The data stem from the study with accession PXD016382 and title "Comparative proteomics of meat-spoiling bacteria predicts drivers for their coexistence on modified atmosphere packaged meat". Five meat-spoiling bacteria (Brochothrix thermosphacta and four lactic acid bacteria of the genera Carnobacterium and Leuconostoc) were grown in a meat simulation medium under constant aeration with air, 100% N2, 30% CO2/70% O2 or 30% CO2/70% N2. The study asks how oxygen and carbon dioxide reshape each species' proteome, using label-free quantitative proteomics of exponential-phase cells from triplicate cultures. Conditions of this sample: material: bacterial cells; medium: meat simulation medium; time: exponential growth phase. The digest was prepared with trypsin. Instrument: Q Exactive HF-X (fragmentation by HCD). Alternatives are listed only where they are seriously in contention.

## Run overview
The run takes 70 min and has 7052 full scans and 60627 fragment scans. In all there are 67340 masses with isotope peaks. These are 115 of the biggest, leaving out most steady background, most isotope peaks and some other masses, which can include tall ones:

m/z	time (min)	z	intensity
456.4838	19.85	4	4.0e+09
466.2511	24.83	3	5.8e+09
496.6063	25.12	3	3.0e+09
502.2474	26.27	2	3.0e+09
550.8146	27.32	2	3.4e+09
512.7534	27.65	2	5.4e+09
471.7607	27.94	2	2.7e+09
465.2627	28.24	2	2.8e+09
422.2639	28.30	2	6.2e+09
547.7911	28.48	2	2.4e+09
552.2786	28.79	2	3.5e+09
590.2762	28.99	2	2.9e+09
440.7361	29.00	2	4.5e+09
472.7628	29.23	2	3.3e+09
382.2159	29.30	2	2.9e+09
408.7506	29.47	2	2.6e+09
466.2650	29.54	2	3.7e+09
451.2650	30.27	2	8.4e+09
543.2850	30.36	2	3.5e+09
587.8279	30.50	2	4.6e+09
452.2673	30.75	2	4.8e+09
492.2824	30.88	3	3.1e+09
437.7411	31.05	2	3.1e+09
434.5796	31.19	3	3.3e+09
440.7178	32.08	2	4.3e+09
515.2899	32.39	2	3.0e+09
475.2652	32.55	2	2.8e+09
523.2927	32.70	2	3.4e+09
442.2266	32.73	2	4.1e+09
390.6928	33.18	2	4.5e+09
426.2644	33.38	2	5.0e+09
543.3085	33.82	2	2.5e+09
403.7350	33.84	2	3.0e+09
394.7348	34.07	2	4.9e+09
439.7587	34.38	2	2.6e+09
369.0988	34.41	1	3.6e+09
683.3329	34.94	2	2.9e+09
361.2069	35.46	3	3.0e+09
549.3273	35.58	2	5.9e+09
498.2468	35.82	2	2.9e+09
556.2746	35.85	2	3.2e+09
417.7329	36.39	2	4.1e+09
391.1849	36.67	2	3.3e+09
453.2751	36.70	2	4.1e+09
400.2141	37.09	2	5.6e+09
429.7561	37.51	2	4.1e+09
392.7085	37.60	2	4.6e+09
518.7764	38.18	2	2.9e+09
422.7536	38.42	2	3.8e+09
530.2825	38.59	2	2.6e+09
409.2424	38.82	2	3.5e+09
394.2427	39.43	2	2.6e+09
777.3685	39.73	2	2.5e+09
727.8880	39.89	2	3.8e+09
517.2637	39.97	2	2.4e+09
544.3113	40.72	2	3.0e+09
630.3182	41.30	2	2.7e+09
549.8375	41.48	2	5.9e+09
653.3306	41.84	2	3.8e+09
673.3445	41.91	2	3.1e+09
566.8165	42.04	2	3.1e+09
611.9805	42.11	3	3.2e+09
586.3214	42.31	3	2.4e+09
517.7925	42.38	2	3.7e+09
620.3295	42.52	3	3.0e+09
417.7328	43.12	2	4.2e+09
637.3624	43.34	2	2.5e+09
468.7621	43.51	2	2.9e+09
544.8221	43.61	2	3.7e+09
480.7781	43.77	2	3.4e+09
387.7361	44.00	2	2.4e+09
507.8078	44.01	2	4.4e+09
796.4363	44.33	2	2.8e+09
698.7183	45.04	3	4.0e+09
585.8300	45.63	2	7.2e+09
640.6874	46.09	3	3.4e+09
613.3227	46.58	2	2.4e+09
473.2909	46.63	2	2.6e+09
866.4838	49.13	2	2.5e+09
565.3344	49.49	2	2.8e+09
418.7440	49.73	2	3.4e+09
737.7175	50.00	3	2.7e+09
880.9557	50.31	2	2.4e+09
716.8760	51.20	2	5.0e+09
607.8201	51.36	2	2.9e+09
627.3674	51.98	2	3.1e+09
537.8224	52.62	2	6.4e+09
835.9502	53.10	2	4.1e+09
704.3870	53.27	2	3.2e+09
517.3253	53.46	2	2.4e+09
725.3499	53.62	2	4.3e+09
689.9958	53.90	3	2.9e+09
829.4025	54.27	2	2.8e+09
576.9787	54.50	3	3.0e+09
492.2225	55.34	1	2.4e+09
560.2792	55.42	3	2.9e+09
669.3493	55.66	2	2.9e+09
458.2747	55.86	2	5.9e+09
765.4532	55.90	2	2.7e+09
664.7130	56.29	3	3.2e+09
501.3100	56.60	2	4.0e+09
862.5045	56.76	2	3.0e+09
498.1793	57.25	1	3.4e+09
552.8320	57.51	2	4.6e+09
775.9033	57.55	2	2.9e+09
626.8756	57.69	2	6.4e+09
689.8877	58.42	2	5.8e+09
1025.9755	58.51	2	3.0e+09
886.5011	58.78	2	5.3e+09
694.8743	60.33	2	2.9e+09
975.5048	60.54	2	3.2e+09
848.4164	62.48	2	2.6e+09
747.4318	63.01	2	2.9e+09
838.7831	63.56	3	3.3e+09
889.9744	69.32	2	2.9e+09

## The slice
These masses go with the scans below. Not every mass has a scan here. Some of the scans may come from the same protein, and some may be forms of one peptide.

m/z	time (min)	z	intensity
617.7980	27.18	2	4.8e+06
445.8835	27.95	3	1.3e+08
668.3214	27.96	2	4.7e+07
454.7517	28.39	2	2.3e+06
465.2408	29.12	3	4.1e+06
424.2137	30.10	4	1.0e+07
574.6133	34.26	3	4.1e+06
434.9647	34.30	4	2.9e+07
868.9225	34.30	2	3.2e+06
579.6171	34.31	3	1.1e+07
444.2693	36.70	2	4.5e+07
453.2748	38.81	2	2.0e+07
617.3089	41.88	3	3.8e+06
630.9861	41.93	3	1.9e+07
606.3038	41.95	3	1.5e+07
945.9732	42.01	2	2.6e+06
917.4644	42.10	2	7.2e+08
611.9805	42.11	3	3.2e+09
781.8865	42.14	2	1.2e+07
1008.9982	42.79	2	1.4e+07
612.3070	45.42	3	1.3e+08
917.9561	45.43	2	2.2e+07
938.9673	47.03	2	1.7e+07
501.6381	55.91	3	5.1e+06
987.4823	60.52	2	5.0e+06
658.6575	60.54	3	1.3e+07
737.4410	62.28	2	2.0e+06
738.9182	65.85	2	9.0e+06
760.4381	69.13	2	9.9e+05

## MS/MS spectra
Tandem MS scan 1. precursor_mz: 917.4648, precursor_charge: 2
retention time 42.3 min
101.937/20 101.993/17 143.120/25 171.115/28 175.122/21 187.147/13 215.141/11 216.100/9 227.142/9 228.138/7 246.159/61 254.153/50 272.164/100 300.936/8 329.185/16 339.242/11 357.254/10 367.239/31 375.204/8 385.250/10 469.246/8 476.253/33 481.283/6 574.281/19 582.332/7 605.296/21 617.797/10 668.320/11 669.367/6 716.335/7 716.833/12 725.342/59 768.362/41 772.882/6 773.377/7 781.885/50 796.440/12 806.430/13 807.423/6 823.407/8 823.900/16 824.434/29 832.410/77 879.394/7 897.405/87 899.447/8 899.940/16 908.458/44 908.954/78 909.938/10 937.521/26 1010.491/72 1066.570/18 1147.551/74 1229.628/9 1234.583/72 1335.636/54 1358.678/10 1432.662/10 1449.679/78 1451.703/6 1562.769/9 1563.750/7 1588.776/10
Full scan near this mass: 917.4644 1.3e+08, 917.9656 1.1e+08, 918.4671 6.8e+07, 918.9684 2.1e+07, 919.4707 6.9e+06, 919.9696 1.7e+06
Sequences that fit: {"GITINTSHIEYETEAR": "99%"}
From: Elongation factor Tu (tuf, A0AB35FZS1)
Peaks accounted for: a2 = 143.120; b2 = 171.115; y1 = 175.122; int(IT-CO) = 187.147; int(IT) = 215.141; int(NT) = 216.100; int(IN) = 228.138; y2 = 246.159; b3-H2O = 254.153; b3 = 272.164; int(TIN) = 329.185; a4 = 357.254; b4-H2O = 367.239; y3 = 375.204; b4 = 385.250; y4 = 476.253; b5-H2O = 481.283; y9^2 = 574.281; b6-H2O = 582.332; y5 = 605.296; y10^2 = 617.797; y11^2 = 668.320; b7-H2O = 669.367; y12-H2O^2 = 716.335; y12-NH3^2 = 716.833; y12^2 = 725.342; y6 = 768.362; y13-H2O^2 = 772.882; y13-NH3^2 = 773.377; y13^2 = 781.885; a8 = 796.440; b8-H2O = 806.430; y14-H2O^2 = 823.407; y14-NH3^2 = 823.900; b8 = 824.434; y14^2 = 832.410; y7-H2O = 879.394; y7 = 897.405; precursor-H2O^2 = 908.458; precursor-NH3^2 = 908.954; b9 = 937.521; y8 = 1010.491; b10 = 1066.570; y9 = 1147.551; b11 = 1229.628; y10 = 1234.583; y11 = 1335.636; b12 = 1358.678; y12-NH3 = 1432.662; y12 = 1449.679; y13 = 1562.769; b14 = 1588.776

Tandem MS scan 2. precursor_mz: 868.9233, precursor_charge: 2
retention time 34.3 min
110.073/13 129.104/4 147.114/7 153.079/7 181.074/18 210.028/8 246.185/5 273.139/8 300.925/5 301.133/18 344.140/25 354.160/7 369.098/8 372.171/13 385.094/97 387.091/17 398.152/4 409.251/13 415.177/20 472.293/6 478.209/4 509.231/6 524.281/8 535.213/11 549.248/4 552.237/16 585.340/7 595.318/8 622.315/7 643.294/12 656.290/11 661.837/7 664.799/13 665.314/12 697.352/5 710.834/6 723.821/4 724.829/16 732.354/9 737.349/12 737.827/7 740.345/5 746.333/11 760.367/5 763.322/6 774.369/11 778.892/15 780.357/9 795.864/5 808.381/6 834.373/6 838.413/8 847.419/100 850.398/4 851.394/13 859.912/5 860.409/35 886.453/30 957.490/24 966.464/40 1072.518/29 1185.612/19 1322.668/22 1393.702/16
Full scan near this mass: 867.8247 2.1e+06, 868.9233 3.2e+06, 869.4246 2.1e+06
Sequences that fit: {"(carb)-HYAHIDAPGHADYVK": "85%", "other": "15%"}
From: Elongation factor Tu (tuf, A0AB35FZS1)
Peaks accounted for: imm H = 110.073; y1-H2O = 129.104; y1 = 147.114; a1 = 153.079; b1 = 181.074; y2 = 246.185; b2 = 344.140; int(YAH) = 372.171; y3 = 409.251; b3 = 415.177; int(PGHAD) = 478.209; y4 = 524.281; b4 = 552.237; y5 = 595.318; y12^2 = 661.837; b12^2 = 664.799; y13^2 = 697.352; b13^2 = 746.333; y14^2 = 778.892; b6 = 780.357; b14^2 = 795.864; b7 = 851.394; precursor-H2O^2 = 859.912; precursor-NH3^2 = 860.409; y8 = 886.453; y9 = 957.490; y10 = 1072.518; y11 = 1185.612; y12 = 1322.668; y13 = 1393.702

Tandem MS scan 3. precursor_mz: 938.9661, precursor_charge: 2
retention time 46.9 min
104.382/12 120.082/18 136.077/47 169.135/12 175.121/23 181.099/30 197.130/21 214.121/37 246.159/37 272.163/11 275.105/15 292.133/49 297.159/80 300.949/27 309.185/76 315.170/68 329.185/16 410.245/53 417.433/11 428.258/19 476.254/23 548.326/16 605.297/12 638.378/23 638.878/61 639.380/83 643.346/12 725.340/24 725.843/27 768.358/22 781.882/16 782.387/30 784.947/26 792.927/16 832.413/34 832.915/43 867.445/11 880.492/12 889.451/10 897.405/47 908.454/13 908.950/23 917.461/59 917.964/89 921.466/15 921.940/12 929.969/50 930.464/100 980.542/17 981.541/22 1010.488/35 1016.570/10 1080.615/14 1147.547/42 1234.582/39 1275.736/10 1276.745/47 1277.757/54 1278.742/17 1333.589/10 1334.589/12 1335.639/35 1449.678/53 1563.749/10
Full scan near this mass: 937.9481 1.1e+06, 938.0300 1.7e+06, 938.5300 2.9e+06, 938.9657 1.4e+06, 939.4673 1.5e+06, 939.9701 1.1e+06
Compared with scan 1, the neutral mass is about 43.00 Da heavier. Shared peaks include that scan's y8, y9, y10, y11, y12, y12^2, y13^2 and y14^2. Shifted by that mass: that scan's b2 to 214.121, b3 to 315.170, b4 to 428.258, b8 to 867.445, b9 to 980.542.
Sequences that fit: {"(carb)-GITINTSHIEYETEAR": "85%", "other": "15%"}
From: Elongation factor Tu (tuf, A0AB35FZS1)
Peaks accounted for: imm Y = 136.077; y1 = 175.121; b2 = 214.121; y2 = 246.159; b3-H2O = 297.159; b3 = 315.170; int(TIN) = 329.185; b4-H2O = 410.245; b4 = 428.258; y4 = 476.254; y5 = 605.297; b6 = 643.346; y12^2 = 725.340; y12^2 isotope = 725.843; y6 = 768.358; y13^2 = 781.882; y14^2 = 832.413; y14^2 isotope = 832.915; b8 = 867.445; y7 = 897.405; precursor-H2O^2 = 929.969; precursor-NH3^2 = 930.464; b9 = 980.542; y8 = 1010.488; y9 = 1147.547; y10 = 1234.582; y11 = 1335.639; y12 = 1449.678

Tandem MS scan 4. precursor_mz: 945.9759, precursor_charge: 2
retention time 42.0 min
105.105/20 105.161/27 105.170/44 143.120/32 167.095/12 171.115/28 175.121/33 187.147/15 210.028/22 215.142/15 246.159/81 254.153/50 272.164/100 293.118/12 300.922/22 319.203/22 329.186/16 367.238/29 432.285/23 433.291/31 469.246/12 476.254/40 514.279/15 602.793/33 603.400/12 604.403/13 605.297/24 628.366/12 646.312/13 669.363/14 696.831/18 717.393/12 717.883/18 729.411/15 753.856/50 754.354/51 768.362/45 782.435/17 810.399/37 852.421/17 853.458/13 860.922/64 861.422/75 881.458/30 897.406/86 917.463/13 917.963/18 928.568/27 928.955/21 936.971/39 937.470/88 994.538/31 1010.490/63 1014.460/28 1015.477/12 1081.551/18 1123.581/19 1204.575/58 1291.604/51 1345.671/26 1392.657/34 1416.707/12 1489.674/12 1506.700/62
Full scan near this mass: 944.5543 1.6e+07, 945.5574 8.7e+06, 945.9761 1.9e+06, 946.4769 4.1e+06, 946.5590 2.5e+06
Compared with scan 1, the neutral mass is about 57.02 Da heavier. Recurring here: that scan's b3, y1, y2, y4, y5, y6, y7 and y8. Moved by the same mass, divided by the ion's charge: scan 1's b8 to 881.458, b9 to 994.538, b10 to 1123.581, y9 to 1204.575, y9^2 to 602.793.
Sequences that fit: {"GITINTSH(cam)IEYETEAR": "90%"}
From: Elongation factor Tu (tuf, A0AB35FZS1)
Peaks accounted for: a2 = 143.120; b2 = 171.115; y1 = 175.121; int(IT-CO) = 187.147; int(IT) = 215.142; y2 = 246.159; b3-H2O = 254.153; b3 = 272.164; int(EY) = 293.118; int(TIN) = 329.186; b4-H2O = 367.238; y4 = 476.254; y9^2 = 602.793; y5 = 605.297; y10^2 = 646.312; b7-H2O = 669.363; y11^2 = 696.831; y12^2 = 753.856; y12^2 isotope = 754.354; y6 = 768.362; y13^2 = 810.399; a8 = 853.458; y14^2 = 860.922; y14^2 isotope = 861.422; b8 = 881.458; y7 = 897.406; y15^2 = 917.463; y15^2 isotope = 917.963; precursor-H2O^2 = 936.971; precursor-NH3^2 = 937.470; b9 = 994.538; y8 = 1010.490; b10 = 1123.581; y9 = 1204.575; y10 = 1291.604; y11 = 1392.657; y12-NH3 = 1489.674; y12 = 1506.700

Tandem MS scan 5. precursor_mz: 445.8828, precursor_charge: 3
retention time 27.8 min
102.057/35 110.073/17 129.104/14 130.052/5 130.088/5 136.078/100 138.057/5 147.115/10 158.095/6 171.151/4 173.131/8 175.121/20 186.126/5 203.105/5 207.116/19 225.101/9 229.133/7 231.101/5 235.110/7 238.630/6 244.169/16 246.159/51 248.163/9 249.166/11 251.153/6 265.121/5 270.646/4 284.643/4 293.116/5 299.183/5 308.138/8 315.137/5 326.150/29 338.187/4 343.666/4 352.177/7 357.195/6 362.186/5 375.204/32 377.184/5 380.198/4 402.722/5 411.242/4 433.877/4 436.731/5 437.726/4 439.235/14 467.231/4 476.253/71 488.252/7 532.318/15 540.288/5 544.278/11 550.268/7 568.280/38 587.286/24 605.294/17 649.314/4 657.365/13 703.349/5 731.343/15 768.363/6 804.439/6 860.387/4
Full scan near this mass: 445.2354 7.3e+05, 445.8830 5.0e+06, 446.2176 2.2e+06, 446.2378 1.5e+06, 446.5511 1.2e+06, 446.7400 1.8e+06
Relative to scan 1, this peptide measures about 498.29 Da lighter. The peaks in common include that scan's y1, y2, y3, y4, y5 and y6. Shifted by that mass: scan 1's b8 to 326.150 (b3 here), b9 to 439.235 (b4 here), b10 to 568.280 (b5 here), b11 to 731.343 (b6 here), b12 to 860.387 (b7 here).
Sequences that fit: {"TSHIEYETEAR": "99%"}
From: Elongation factor Tu (tuf, A0AB35FZS1)
Peaks accounted for: imm E = 102.057; imm H = 110.073; imm Y = 136.078; y1-NH3 = 158.095; y1 = 175.121; int(ET-CO) = 203.105; int(SH) = 225.101; y2-NH3 = 229.133; int(ET) = 231.101; y4^2 = 238.630; y2 = 246.159; int(HI) = 251.153; int(EY-CO) = 265.121; b5^2 = 284.643; int(EY) = 293.116; b3-H2O = 308.138; b3 = 326.150; int(SHI) = 338.187; y3-H2O = 357.195; int(HIE-H2O) = 362.186; y3 = 375.204; int(HIE) = 380.198; a4 = 411.242; b4 = 439.235; int(SHIE) = 467.231; y4 = 476.253; a5 = 540.288; b5-H2O = 550.268; b5 = 568.280; y5-H2O = 587.286; y5 = 605.294; a6 = 703.349; b6 = 731.343; y6 = 768.363; b7 = 860.387

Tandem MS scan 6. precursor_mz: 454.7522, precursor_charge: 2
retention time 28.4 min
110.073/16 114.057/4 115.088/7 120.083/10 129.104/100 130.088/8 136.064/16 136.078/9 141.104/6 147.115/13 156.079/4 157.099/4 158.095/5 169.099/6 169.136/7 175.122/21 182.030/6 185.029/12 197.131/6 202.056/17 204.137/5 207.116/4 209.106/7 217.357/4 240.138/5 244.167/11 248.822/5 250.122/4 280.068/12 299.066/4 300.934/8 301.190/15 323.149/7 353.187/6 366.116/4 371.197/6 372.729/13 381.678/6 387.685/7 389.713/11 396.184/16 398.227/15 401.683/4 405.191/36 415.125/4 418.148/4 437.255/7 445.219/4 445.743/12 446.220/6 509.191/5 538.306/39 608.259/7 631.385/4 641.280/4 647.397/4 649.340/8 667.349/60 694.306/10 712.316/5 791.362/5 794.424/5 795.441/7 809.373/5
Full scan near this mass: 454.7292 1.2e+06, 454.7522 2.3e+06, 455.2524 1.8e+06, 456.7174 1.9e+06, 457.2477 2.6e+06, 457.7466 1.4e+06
Sequences that fit: {"(ac)-AKETYVR": "99%"}
From: Elongation factor Tu (tuf, A0AB35FZS1)
Peaks accounted for: b1 = 114.057; imm Y = 136.078; y1-NH3 = 158.095; y1 = 175.122; b3-H2O = 353.187; b3 = 371.197; y6-NH3^2 = 389.713; y6^2 = 398.227; y3 = 437.255; precursor-H2O^2 = 445.743; y4 = 538.306; y5-H2O = 649.340; y5 = 667.349; y6 = 795.441

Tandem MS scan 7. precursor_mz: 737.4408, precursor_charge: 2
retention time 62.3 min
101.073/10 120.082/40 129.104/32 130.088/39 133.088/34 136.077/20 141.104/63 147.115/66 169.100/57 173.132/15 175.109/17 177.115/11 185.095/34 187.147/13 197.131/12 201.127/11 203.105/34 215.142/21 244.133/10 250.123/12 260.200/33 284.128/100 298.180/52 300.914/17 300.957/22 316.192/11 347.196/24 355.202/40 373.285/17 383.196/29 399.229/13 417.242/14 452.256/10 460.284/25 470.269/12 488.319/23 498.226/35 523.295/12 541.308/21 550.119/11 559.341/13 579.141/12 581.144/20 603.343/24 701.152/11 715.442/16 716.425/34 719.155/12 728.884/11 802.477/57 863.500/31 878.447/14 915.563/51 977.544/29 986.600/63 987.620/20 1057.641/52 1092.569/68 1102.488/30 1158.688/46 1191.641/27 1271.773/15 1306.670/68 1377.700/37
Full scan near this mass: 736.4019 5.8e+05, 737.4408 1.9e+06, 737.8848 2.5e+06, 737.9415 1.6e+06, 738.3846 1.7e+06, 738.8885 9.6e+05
Sequences that fit: {"TTLTAAISK(fo)VLAEK": "85%", "other": "15%"}
From: Elongation factor Tu (tuf, A0AB35FZS1)
Peaks accounted for: y1-H2O = 129.104; y1-NH3 = 130.088; y1 = 147.115; a2 = 175.109; b2-H2O = 185.095; b2 = 203.105; int(TAA) = 244.133; b3-H2O = 298.180; b3 = 316.192; y3 = 347.196; b4-H2O = 399.229; b4 = 417.242; y4 = 460.284; b5-H2O = 470.269; b6-H2O = 541.308; y6 = 715.442; y7 = 802.477; y8 = 915.563; y9 = 986.600; y10 = 1057.641; y11 = 1158.688; y12 = 1271.773

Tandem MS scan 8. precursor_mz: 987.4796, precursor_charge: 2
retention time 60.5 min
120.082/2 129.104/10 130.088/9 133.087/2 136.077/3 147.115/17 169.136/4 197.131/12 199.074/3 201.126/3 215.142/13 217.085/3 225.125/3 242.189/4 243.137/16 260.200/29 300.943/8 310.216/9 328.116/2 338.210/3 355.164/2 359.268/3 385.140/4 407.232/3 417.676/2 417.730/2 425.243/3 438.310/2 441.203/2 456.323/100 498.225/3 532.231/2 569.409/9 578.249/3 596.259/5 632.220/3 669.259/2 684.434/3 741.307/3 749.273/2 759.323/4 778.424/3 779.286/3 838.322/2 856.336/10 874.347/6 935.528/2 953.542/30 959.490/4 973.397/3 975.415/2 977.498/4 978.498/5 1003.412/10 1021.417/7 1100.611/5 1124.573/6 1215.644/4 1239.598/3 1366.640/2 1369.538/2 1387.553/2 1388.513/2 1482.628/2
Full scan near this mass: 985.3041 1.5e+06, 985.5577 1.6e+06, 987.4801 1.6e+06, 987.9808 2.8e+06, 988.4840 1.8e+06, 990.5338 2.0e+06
Sequences that fit: {"ELLSEYDFPGDDIPVLK + an aluminium ion in place of three protons (+23.958 Da) (site open)": "90%"}
From: Elongation factor Tu (tuf, A0AB35FZS1)
Peaks accounted for: imm F = 120.082; y1-H2O = 129.104; y1-NH3 = 130.088; imm Y = 136.077; y1 = 147.115; int(PV-CO) = 169.136; int(PV) = 197.131; int(LS) = 201.126; a2 = 215.142; b2-H2O = 225.125; y2-H2O = 242.189; b2 = 243.137; y2 = 260.200; int(IPV) = 310.216; b3-H2O = 338.210; y3 = 359.268; int(PGDD) = 385.140; b4-H2O = 425.243; y4-H2O = 438.310; int(DDIP) = 441.203; y4 = 456.323; int(PGDDI) = 498.225; y5 = 569.409; b5-H2O = 578.249; b5 = 596.259; y6 = 684.434; b6-H2O = 741.307; b6 = 759.323; b7-H2O = 856.336; b7 = 874.347; y9-H2O = 935.528; y9 = 953.542; b8-H2O = 1003.412; b8 = 1021.417; y10 = 1100.611; y11 = 1215.644; b12-H2O = 1387.553

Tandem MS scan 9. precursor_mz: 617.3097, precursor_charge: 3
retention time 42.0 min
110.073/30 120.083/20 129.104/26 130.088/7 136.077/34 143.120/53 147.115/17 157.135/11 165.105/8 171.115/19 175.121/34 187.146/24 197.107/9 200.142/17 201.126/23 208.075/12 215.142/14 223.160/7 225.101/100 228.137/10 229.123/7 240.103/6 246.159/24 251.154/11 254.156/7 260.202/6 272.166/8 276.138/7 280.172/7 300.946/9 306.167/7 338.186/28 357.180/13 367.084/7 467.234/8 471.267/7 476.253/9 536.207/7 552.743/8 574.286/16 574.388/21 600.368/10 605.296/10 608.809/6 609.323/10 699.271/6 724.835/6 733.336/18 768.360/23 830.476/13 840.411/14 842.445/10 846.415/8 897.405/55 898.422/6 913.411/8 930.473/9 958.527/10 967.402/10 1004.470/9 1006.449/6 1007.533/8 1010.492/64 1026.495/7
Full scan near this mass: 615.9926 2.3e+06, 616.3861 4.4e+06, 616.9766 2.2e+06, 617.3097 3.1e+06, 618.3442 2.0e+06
Relative to scan 1, this peptide measures about 15.99 Da heavier. The peaks in common include scan 1's b3, y1, y2, y4, y5, y6, y7 and y8. Moved by the same mass, divided by the ion's charge: that scan's y12^2 to 733.336, y14^2 to 840.411.
Sequences that fit: {"GITINTSH(ox)IEYETEAR": "55%", "other": "45%"}
From: Elongation factor Tu (tuf, A0AB35FZS1), if the peptide is right
Peaks accounted for: imm H = 110.073; imm Y = 136.077; a2 = 143.120; b2 = 171.115; y1 = 175.121; y2 = 246.159; b3-H2O = 254.156; b3 = 272.166; y4 = 476.253; y5 = 605.296; y12-NH3^2 = 724.835; y12^2 = 733.336; y6 = 768.360; y14^2 = 840.411; y7 = 897.405; y8 = 1010.492

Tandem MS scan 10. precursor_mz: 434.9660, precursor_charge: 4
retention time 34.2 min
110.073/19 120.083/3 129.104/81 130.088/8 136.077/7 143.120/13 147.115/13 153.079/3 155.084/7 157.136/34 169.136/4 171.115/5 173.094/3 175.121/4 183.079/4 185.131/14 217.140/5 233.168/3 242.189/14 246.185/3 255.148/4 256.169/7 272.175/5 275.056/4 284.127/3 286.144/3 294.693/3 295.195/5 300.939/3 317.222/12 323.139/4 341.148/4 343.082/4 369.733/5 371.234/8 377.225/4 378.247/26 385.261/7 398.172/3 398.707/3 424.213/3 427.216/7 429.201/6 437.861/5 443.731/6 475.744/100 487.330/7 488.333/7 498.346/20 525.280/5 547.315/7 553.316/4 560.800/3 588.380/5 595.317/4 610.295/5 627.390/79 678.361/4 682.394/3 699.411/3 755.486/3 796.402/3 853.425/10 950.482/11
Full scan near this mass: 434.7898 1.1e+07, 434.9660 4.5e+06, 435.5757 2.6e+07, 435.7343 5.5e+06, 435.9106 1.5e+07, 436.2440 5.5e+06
Sequences that fit: not identified

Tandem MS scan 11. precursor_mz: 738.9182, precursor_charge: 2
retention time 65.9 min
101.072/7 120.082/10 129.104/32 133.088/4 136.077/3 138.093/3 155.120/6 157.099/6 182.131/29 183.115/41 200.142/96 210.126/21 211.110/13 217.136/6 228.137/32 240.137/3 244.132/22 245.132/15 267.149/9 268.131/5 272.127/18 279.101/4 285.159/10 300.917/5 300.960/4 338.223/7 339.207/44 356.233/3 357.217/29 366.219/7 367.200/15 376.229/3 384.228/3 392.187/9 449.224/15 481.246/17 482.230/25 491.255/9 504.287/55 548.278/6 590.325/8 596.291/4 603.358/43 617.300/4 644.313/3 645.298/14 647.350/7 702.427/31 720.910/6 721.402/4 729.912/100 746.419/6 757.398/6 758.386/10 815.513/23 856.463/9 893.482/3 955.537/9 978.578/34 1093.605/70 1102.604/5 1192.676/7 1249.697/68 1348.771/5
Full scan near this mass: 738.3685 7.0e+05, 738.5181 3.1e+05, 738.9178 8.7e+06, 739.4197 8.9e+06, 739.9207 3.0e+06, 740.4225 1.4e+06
Sequences that fit: {"QVGVDYLVVFLN(-nh3)K": "75%", "other": "25%"}
From: Elongation factor Tu (tuf, A0AB35FZS1), if the peptide is right
Peaks accounted for: a1 = 101.072; imm F = 120.082; y1-H2O = 129.104; imm Y = 136.077; int(VG) = 157.099; a2 = 200.142; b2-H2O = 210.126; b2-NH3 = 211.110; b2 = 228.137; y2 = 244.132; b3-H2O = 267.149; b3-NH3 = 268.131; int(GVD) = 272.127; int(DY) = 279.101; b3 = 285.159; y3-H2O = 339.207; a4 = 356.233; y3 = 357.217; b4-H2O = 366.219; b4-NH3 = 367.200; int(YLV) = 376.229; b4 = 384.228; int(DYL) = 392.187; b5-H2O = 481.246; b5-NH3 = 482.230; int(VDYL) = 491.255; y4 = 504.287; y5 = 603.358; b6-H2O = 644.313; b6-NH3 = 645.298; y6 = 702.427; precursor-H2O^2 = 729.912; b7-H2O = 757.398; b7-NH3 = 758.386; y7 = 815.513; b8-H2O = 856.463; b9-H2O = 955.537; y8 = 978.578; y9 = 1093.605; b10-H2O = 1102.604; y10 = 1192.676; y11 = 1249.697; y12 = 1348.771

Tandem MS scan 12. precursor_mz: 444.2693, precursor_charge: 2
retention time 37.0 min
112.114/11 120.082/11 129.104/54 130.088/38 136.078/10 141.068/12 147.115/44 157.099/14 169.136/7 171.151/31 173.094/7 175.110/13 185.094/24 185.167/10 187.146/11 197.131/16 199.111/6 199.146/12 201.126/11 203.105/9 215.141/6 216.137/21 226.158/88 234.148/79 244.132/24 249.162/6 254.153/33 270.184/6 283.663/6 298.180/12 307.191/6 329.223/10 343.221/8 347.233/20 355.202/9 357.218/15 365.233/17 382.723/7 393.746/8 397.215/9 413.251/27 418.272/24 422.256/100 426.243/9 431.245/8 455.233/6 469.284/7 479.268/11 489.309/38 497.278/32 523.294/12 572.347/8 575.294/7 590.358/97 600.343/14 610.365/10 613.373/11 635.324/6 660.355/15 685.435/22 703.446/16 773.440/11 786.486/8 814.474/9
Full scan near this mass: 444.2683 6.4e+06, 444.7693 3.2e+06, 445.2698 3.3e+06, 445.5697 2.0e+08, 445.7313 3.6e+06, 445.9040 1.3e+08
Sequences that fit: {"TT(-h2o)LTAAISK": "60%", "T(-h2o)TLTAAISK": "15%", "TTLT(-h2o)AAISK": "10%", "other": "15%"}
The peaks do not settle the modification site.
From: Elongation factor Tu (tuf, A0AB35FZS1)
Peaks accounted for (first sequence): y1-H2O = 129.104; y1-NH3 = 130.088; y1 = 147.115; a2 = 157.099; int(T(-h2o)L-CO) = 169.136; int(TA) = 173.094; b2 = 185.094; int(LT-CO) = 187.146; int(T(-h2o)L) = 197.131; y4-NH3^2 = 201.126; int(LT) = 215.141; y2-H2O = 216.137; y2 = 234.148; int(TAA) = 244.132; a3 = 270.184; b3 = 298.180; y3-H2O = 329.223; y7-H2O^2 = 343.221; y3 = 347.233; int(LTAA) = 357.218; y8^2 = 393.746; y4 = 418.272; y5 = 489.309; b6-H2O = 523.294; y6-H2O = 572.347; y6 = 590.358; y7-H2O = 685.435; y7 = 703.446; y8 = 786.486

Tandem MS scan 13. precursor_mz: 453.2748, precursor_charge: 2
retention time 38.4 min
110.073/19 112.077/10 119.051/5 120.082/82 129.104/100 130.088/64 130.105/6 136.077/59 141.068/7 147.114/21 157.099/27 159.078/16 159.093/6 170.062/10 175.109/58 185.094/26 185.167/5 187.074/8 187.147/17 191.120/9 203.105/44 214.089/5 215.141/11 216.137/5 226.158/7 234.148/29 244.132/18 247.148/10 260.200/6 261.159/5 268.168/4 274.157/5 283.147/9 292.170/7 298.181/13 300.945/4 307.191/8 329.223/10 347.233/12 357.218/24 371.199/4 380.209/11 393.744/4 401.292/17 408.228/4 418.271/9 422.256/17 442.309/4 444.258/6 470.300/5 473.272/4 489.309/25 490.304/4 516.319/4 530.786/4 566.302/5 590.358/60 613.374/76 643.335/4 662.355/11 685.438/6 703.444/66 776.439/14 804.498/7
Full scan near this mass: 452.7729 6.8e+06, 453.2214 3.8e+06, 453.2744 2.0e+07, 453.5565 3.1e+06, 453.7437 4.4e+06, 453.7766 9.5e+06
Against scan 7, the neutral mass is about 568.33 Da lighter. Shared peaks include that scan's b2 and y1. Shifted by that mass: that scan's y7 to 234.148 (y2 here), y8 to 347.233 (y3 here), y9 to 418.271 (y4 here), y10 to 489.309 (y5 here), y11 to 590.358 (y6 here).
Sequences that fit: {"TTLTAAISK": "99%"}
From: Elongation factor Tu (tuf, A0AB35FZS1)
Peaks accounted for: y1-H2O = 129.104; y1-NH3 = 130.088; y1 = 147.114; a2 = 175.109; b2-H2O = 185.094; b2 = 203.105; y2-H2O = 216.137; y2 = 234.148; int(TAA) = 244.132; b3-H2O = 298.181; y3-H2O = 329.223; y3 = 347.233; int(LTAA) = 357.218; y8-H2O^2 = 393.744; y4 = 418.271; y5 = 489.309; y6 = 590.358; y7-H2O = 685.438; y7 = 703.444; y8 = 804.498

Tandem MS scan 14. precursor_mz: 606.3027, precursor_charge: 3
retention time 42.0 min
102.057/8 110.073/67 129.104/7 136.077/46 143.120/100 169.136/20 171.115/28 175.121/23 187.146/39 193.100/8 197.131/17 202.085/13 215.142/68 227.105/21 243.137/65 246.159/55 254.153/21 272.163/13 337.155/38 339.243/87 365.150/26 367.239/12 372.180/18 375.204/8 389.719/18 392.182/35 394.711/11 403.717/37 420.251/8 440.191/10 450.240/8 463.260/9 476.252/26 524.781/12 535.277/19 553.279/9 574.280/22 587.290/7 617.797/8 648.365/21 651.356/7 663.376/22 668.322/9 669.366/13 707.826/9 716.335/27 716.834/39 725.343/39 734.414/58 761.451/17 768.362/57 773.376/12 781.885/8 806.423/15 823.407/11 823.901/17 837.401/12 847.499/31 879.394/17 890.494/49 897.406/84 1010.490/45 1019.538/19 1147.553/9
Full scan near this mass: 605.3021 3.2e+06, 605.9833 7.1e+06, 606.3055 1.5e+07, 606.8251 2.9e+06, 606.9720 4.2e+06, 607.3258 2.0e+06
Compared with scan 1, this peptide measures about 17.03 Da lighter. The peaks in common include that scan's y4, y6, y7, y8, y9, y9^2, y10^2 and y11^2. Shifted by that mass, divided by the ion's charge: scan 1's y12^2 to 716.834, y13^2 to 773.376, y14^2 to 823.901.
Sequences that fit: {"GITIN(-nh3)TSHIEYETEAR": "75%", "other": "25%"}
From: Elongation factor Tu (tuf, A0AB35FZS1), if the peptide is right
Peaks accounted for: imm E = 102.057; imm H = 110.073; imm Y = 136.077; a2 = 143.120; b2 = 171.115; y1 = 175.121; int(IT-CO) = 187.146; int(IT-H2O) = 197.131; int(IT) = 215.142; int(IE) = 243.137; y2 = 246.159; b3-H2O = 254.153; b3 = 272.163; b4-H2O = 367.239; y3 = 375.204; y4 = 476.252; y9^2 = 574.280; y5-H2O = 587.290; y10^2 = 617.797; y11^2 = 668.322; y12-H2O^2 = 707.826; y12^2 = 716.834; y6 = 768.362; y13^2 = 773.376; y14^2 = 823.901; y7-H2O = 879.394; y7 = 897.406; y8 = 1010.490; y9 = 1147.553

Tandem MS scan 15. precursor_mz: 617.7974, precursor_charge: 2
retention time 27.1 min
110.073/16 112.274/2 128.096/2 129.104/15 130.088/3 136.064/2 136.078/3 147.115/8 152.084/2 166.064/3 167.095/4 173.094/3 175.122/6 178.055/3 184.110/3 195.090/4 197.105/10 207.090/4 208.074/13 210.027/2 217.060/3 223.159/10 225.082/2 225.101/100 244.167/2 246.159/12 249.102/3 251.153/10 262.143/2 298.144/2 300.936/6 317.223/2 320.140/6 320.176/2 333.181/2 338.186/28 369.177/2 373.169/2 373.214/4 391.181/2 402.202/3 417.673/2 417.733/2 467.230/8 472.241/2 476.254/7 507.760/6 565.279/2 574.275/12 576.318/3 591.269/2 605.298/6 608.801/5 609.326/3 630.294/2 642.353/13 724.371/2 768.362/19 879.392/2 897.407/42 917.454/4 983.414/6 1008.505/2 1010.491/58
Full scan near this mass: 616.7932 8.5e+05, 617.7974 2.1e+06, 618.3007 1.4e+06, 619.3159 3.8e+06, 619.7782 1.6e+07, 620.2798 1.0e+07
Compared with scan 5, the neutral mass is about 101.05 Da lighter. Shared peaks include scan 5's y1, y2, y4, y5 and y6. Shifted by that mass: that scan's b3 to 225.101 (b2 here), b4 to 338.186 (b3 here), b5 to 467.230 (b4 here), b6 to 630.294 (b5 here).
Sequences that fit: {"SHIEYETEAR": "99%"}
From: Elongation factor Tu (tuf, A0AB35FZS1)
Peaks accounted for: imm H = 110.073; imm Y = 136.078; y1 = 175.122; a2 = 197.105; b2-H2O = 207.090; int(HI-CO) = 223.159; b2 = 225.101; y2 = 246.159; int(HI) = 251.153; b3-H2O = 320.176; b3 = 338.186; b4 = 467.230; y4 = 476.254; y9-H2O^2 = 565.279; y9^2 = 574.275; y5 = 605.298; b5 = 630.294; y6 = 768.362; y7-H2O = 879.392; y7 = 897.407; y8 = 1010.491

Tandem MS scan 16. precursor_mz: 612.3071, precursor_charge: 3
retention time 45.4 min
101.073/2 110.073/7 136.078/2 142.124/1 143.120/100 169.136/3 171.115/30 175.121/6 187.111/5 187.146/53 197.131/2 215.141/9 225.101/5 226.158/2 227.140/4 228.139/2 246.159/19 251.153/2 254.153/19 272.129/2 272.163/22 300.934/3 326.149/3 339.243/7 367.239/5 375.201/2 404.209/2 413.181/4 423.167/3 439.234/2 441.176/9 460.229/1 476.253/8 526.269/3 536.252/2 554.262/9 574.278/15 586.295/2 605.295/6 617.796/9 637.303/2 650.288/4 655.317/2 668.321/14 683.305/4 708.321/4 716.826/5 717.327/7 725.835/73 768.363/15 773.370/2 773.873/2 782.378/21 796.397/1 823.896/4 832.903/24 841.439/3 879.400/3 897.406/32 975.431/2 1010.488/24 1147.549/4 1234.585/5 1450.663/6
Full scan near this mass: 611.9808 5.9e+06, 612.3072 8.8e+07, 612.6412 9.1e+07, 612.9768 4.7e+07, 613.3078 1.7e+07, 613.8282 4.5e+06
Against scan 1, the neutral mass is about 0.98 Da heavier. Recurring here: scan 1's y6, y7, y8, y9, y9^2, y10, y10^2 and y11^2. Moved by the same mass, divided by the ion's charge: scan 1's y12 to 1450.663, y12^2 to 725.835, y13^2 to 782.378, y14^2 to 832.903.
Sequences that fit: {"GITIN(deam)TSHIEYETEAR": "99%"}
From: Elongation factor Tu (tuf, A0AB35FZS1)
Peaks accounted for: imm H = 110.073; imm Y = 136.078; a2 = 143.120; b2 = 171.115; y1 = 175.121; int(IT-CO) = 187.146; int(IT-H2O) = 197.131; int(IT) = 215.141; int(SH) = 225.101; y2 = 246.159; int(HI) = 251.153; b3-H2O = 254.153; b3 = 272.163; int(TSH) = 326.149; b4-H2O = 367.239; y3 = 375.201; b8-H2O^2 = 404.209; int(TSHI) = 439.234; int(N(deam)TSH) = 441.176; y4 = 476.253; y9^2 = 574.278; y5 = 605.295; y10^2 = 617.796; y11^2 = 668.321; y12-H2O^2 = 716.826; y12-NH3^2 = 717.327; y12^2 = 725.835; y6 = 768.363; y13-H2O^2 = 773.370; y13-H2O^2 isotope = 773.873; y13^2 = 782.378; y14-H2O^2 = 823.896; y14^2 = 832.903; y7-H2O = 879.400; y7 = 897.406; y8 = 1010.488; y9 = 1147.549; y10 = 1234.585; y12 = 1450.663

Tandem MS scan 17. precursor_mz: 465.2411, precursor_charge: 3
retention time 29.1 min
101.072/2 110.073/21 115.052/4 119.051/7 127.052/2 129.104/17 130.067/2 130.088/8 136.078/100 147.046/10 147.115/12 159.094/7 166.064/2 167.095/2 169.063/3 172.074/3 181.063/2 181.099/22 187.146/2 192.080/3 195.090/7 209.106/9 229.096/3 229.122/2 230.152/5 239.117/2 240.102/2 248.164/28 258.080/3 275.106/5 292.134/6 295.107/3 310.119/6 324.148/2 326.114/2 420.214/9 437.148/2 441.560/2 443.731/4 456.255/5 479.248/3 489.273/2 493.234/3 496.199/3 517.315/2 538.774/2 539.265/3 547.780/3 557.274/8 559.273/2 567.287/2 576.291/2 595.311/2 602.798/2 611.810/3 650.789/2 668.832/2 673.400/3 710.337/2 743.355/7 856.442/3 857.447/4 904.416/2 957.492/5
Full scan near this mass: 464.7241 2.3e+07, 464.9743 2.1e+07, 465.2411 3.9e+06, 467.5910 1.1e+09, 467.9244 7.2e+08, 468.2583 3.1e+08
Against scan 2, the neutral mass is about 343.13 Da lighter. Shared peaks include that scan's y1, y5 and y9. Moved by the same mass, divided by the ion's charge: that scan's b4 to 209.106 (b2 here), b12^2 to 493.234 (b10^2 here).
Sequences that fit: {"AHIDAPGHADYVK": "75%", "other": "25%"}
From: Elongation factor Tu (tuf, A0AB35FZS1), if the peptide is right
Peaks accounted for: imm H = 110.073; y1-H2O = 129.104; y1-NH3 = 130.088; imm Y = 136.078; y1 = 147.115; int(GH-CO) = 167.095; int(GH) = 195.090; b2 = 209.106; int(ID) = 229.122; y12^3 = 441.560; y8^2 = 443.731; y9^2 = 479.248; b10^2 = 493.234; y5 = 595.311; y9 = 957.492

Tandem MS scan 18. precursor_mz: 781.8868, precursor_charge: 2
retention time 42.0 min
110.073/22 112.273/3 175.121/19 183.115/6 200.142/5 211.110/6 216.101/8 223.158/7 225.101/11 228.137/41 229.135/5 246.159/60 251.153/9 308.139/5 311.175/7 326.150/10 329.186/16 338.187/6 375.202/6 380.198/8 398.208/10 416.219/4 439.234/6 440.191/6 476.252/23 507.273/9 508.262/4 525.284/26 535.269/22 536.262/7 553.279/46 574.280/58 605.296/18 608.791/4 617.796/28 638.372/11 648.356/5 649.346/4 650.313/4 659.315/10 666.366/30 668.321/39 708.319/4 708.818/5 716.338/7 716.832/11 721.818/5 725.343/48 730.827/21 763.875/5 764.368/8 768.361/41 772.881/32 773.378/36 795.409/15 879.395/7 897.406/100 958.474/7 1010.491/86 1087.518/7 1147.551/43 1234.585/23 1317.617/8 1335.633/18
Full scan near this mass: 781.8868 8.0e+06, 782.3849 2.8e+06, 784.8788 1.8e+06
Compared with scan 5, this peptide measures about 227.13 Da heavier. Recurring here: scan 5's y1, y2, y3, y4, y5 and y6. Moved by the same mass, divided by the ion's charge: scan 5's b3 to 553.279 (b5 here), b4 to 666.366 (b6 here), b5 to 795.409 (b7 here), b5^2 to 398.208 (b7^2 here), b6 to 958.474 (b8 here).
Sequences that fit: {"INTSHIEYETEAR": "99%"}
From: Elongation factor Tu (tuf, A0AB35FZS1)
Peaks accounted for: imm H = 110.073; y1 = 175.121; a2 = 200.142; b2-NH3 = 211.110; int(NT) = 216.101; int(HI-CO) = 223.158; int(SH) = 225.101; b2 = 228.137; y2-NH3 = 229.135; y2 = 246.159; int(HI) = 251.153; int(TSH-H2O) = 308.139; b3-H2O = 311.175; int(TSH) = 326.150; b3 = 329.186; int(SHI) = 338.187; y3 = 375.202; int(HIE) = 380.198; b7^2 = 398.208; b4 = 416.219; int(TSHI) = 439.234; int(NTSH) = 440.191; y4 = 476.252; a5 = 525.284; b5-H2O = 535.269; b5 = 553.279; y9^2 = 574.280; y5 = 605.296; y10-H2O^2 = 608.791; y10^2 = 617.796; a6 = 638.372; b6-H2O = 648.356; y11-H2O^2 = 659.315; b6 = 666.366; y11^2 = 668.321; y12-H2O^2 = 716.338; y12-NH3^2 = 716.832; y12^2 = 725.343; y6 = 768.361; precursor-H2O^2 = 772.881; precursor-NH3^2 = 773.378; b7 = 795.409; y7-H2O = 879.395; y7 = 897.406; b8 = 958.474; y8 = 1010.491; b9 = 1087.518; y9 = 1147.551; y10 = 1234.585; b11 = 1317.617; y11 = 1335.633

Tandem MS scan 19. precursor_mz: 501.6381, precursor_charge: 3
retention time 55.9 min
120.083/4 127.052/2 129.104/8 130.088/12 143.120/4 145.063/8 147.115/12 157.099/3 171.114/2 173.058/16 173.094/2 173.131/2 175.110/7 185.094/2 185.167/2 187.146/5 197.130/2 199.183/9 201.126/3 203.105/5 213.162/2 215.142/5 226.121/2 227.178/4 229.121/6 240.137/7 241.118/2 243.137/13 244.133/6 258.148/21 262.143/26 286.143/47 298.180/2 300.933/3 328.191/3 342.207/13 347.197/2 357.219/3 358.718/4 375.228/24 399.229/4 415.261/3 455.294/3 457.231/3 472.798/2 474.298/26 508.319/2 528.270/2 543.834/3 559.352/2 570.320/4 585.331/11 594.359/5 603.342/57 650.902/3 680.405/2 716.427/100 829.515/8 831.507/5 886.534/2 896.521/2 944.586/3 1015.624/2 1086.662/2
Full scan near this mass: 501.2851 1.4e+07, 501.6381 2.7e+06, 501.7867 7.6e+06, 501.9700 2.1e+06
Against scan 7, the neutral mass is about 29.03 Da heavier. Shared peaks include that scan's b2, y1 and y3. Moved by the same mass: scan 7's y7 to 831.507, y8 to 944.586, y9 to 1015.624, y10 to 1086.662.
Sequences that fit: {"TTLTAAISK(cam)VLAEK": "75%", "other": "25%"}
From: Elongation factor Tu (tuf, A0AB35FZS1), if the peptide is right
Peaks accounted for: y1-H2O = 129.104; y1-NH3 = 130.088; y1 = 147.115; a2 = 175.110; b2-H2O = 185.094; b2 = 203.105; y2-H2O = 258.148; b3-H2O = 298.180; y3 = 347.197; b4-H2O = 399.229; y8^2 = 472.798; y9^2 = 508.319; y10^2 = 543.834; y5 = 559.352; y11^2 = 594.359; y12^2 = 650.902; y7 = 831.507; y8 = 944.586; y9 = 1015.624; y10 = 1086.662

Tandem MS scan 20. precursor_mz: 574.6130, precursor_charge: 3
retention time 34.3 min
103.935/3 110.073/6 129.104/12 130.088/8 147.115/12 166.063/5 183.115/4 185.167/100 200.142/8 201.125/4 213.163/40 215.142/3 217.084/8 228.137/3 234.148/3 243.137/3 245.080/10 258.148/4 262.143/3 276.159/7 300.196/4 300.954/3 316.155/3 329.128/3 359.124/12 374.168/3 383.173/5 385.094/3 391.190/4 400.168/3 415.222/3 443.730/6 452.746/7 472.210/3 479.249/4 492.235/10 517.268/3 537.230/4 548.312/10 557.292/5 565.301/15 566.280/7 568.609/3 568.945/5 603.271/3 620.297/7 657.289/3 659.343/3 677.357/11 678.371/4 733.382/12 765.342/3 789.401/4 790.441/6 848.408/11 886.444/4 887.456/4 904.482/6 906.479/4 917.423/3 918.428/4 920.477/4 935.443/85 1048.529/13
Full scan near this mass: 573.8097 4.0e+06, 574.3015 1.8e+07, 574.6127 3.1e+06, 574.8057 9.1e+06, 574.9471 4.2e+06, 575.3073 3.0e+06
Sequences that fit: {"(fo)-HYAHIDAPGHADYVK": "35%", "other": "65%"}
From: Elongation factor Tu (tuf, A0AB35FZS1), if the peptide is right
Peaks accounted for: imm H = 110.073; y1-H2O = 129.104; y1-NH3 = 130.088; y1 = 147.115; b1 = 166.063; b2 = 329.128; b6-H2O^2 = 374.168; b6^2 = 383.173; b3 = 400.168; y8^2 = 443.730; y9^2 = 479.249; b4 = 537.230; precursor-H2O^3 = 568.609; precursor-H2O^3 isotope = 568.945; b12^2 = 657.289; b6 = 765.342; y7 = 789.401; y8 = 886.444

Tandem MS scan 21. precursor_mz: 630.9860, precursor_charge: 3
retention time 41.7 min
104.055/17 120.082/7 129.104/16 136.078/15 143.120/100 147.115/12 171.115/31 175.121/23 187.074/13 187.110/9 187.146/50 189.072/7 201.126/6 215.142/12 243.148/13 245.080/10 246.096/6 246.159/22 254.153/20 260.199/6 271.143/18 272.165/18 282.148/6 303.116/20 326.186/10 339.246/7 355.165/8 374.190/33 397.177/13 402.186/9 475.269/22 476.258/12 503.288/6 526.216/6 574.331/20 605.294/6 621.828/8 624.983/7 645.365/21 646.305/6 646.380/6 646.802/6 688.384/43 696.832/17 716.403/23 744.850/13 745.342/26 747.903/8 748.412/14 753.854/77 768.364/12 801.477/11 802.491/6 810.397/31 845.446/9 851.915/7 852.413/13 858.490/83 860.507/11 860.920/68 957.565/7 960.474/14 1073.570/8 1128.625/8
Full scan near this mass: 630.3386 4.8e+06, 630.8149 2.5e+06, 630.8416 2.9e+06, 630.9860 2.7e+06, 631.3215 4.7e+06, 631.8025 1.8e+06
The same neutral mass as scan 4, at another charge and at about the same time. Shared peaks include that scan's y2, y5, y6, y10^2, y11^2, y12^2, y13^2 and y14^2.
Sequences that fit: {"GITINTSH(cam)IEYETEAR": "65%", "GITINTSHIE(cam)YETEAR": "5%", "other": "30%"}
The peaks do not settle the modification site.
From: Elongation factor Tu (tuf, A0AB35FZS1), if the peptide is right
Peaks accounted for (first sequence): imm Y = 136.078; a2 = 143.120; b2 = 171.115; y1 = 175.121; int(IT-CO) = 187.146; int(IT) = 215.142; y2 = 246.159; b3-H2O = 254.153; b3 = 272.165; y5 = 605.294; precursor-H2O^3 = 624.983; y10^2 = 646.305; y10^2 isotope = 646.802; y11^2 = 696.832; y12-H2O^2 = 744.850; y12-NH3^2 = 745.342; y12^2 = 753.854; y6 = 768.364; y13^2 = 810.397; y14-H2O^2 = 851.915; y14-NH3^2 = 852.413; y14^2 = 860.920

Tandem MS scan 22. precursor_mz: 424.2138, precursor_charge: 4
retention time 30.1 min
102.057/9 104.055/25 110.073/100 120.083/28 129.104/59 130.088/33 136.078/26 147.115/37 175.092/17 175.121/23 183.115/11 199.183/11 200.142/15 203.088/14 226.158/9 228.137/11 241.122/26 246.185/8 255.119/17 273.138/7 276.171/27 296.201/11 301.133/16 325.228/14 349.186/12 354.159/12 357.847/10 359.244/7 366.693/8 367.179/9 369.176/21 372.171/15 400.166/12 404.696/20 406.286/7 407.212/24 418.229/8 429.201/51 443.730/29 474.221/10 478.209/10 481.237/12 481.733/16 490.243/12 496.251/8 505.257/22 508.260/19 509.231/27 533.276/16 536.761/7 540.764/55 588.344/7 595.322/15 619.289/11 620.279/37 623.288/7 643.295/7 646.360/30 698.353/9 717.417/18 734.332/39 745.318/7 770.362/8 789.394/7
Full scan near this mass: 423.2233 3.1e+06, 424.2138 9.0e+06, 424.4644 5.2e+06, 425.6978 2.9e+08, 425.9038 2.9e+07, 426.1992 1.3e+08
Compared with scan 2, this peptide measures about 43.01 Da lighter. Shared peaks include that scan's y1, y2 and y5. Shifted by that mass, divided by the ion's charge: scan 2's b2 to 301.133, b3 to 372.171, b4 to 509.231, b12^2 to 643.295.
Sequences that fit: {"HYAHIDAPGHADYVK": "99%"}
From: Elongation factor Tu (tuf, A0AB35FZS1)
Peaks accounted for: imm H = 110.073; y1-H2O = 129.104; y1-NH3 = 130.088; imm Y = 136.078; y1 = 147.115; y2 = 246.185; b4^2 = 255.119; a2 = 273.138; b2 = 301.133; b3-H2O = 354.159; y6^2 = 366.693; b10^3 = 367.179; b6^2 = 369.176; b3 = 372.171; b7^2 = 404.696; b12^3 = 429.201; y8^2 = 443.730; int(PGHAD) = 478.209; a4 = 481.237; b9^2 = 481.733; b4 = 509.231; y10^2 = 536.761; y5 = 595.322; b12^2 = 643.295; y7 = 789.394

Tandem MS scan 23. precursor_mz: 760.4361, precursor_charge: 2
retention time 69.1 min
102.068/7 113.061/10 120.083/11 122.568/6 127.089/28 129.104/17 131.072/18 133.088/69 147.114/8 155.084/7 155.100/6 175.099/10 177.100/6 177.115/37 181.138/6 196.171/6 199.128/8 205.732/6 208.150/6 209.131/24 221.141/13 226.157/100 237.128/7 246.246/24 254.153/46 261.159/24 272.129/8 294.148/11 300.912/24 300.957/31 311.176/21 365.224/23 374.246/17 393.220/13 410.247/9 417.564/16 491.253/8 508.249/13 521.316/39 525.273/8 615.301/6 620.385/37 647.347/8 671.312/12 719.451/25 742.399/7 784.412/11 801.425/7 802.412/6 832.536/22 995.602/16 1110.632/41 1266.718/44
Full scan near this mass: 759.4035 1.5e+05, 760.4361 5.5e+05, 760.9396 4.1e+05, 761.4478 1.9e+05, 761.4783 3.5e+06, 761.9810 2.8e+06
Sequences that fit: {"(+26)-QVGVDYLVVFLNK": "55%", "other": "45%"}
From: Elongation factor Tu (tuf, A0AB35FZS1), if the peptide is right
Peaks accounted for: imm F = 120.083; a1 = 127.089; y1-H2O = 129.104; y1 = 147.114; b1 = 155.084; a2 = 226.157; b2-NH3 = 237.128; b2 = 254.153; y2 = 261.159; int(GVD) = 272.129; b3-NH3 = 294.148; b3 = 311.176; y3 = 374.246; b4-NH3 = 393.220; b4 = 410.247; int(VDYL) = 491.253; b5-NH3 = 508.249; y4 = 521.316; b5 = 525.273; y5 = 620.385; b6-NH3 = 671.312; y6 = 719.451; b7 = 801.425; y7 = 832.536; y8 = 995.602; y9 = 1110.632; y11 = 1266.718

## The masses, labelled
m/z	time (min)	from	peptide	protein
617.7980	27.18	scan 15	SHIEYETEAR	tuf
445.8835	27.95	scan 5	TSHIEYETEAR	tuf
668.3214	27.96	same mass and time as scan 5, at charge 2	TSHIEYETEAR	tuf
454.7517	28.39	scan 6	(ac)-AKETYVR	tuf
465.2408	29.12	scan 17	AHIDAPGHADYVK (uncertain)	tuf, if the peptide is right
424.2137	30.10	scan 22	HYAHIDAPGHADYVK	tuf
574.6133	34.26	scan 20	(fo)-HYAHIDAPGHADYVK (only a guess)	tuf, if the peptide is right
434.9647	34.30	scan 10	unassigned	-
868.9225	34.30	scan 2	(carb)-HYAHIDAPGHADYVK	tuf
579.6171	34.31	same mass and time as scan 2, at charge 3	(carb)-HYAHIDAPGHADYVK	tuf
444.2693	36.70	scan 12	TT(-h2o)LTAAISK (site uncertain)	tuf
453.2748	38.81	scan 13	TTLTAAISK	tuf
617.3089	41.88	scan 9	GITINTSH(ox)IEYETEAR (uncertain)	tuf, if the peptide is right
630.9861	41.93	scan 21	GITINTSH(cam)IEYETEAR (uncertain)	tuf, if the peptide is right
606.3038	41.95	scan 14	GITIN(-nh3)TSHIEYETEAR (uncertain)	tuf, if the peptide is right
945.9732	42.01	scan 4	GITINTSH(cam)IEYETEAR	tuf
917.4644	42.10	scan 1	GITINTSHIEYETEAR	tuf
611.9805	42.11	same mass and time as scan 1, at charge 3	GITINTSHIEYETEAR	tuf
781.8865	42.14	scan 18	INTSHIEYETEAR	tuf
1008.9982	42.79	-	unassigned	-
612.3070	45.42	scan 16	GITIN(deam)TSHIEYETEAR	tuf
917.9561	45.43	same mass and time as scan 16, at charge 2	GITIN(deam)TSHIEYETEAR	tuf
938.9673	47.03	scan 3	(carb)-GITINTSHIEYETEAR	tuf
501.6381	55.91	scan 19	TTLTAAISK(cam)VLAEK (uncertain)	tuf, if the peptide is right
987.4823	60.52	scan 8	ELLSEYDFPGDDIPVLK with an aluminium ion in place of three protons (+23.958 Da); the site is not settled	tuf
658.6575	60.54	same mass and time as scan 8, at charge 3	ELLSEYDFPGDDIPVLK with an aluminium ion in place of three protons (+23.958 Da); the site is not settled	tuf
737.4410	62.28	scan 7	TTLTAAISK(fo)VLAEK	tuf
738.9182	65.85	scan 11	QVGVDYLVVFLN(-nh3)K (uncertain)	tuf, if the peptide is right
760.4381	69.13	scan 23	(+26)-QVGVDYLVVFLNK (uncertain)	tuf, if the peptide is right

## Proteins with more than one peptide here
- Scans 1, 2, 3, 4, 5, 6, 7, 8, 12, 13, 15, 16, 18 and 22: 9 peptides of Elongation factor Tu (tuf, A0AB35FZS1). These scans cover residues 2-8, 26-39, 60-90 and 156-172 of its 395 residues. Scans 9, 11, 14, 17, 19, 20, 21 and 23 may belong here too.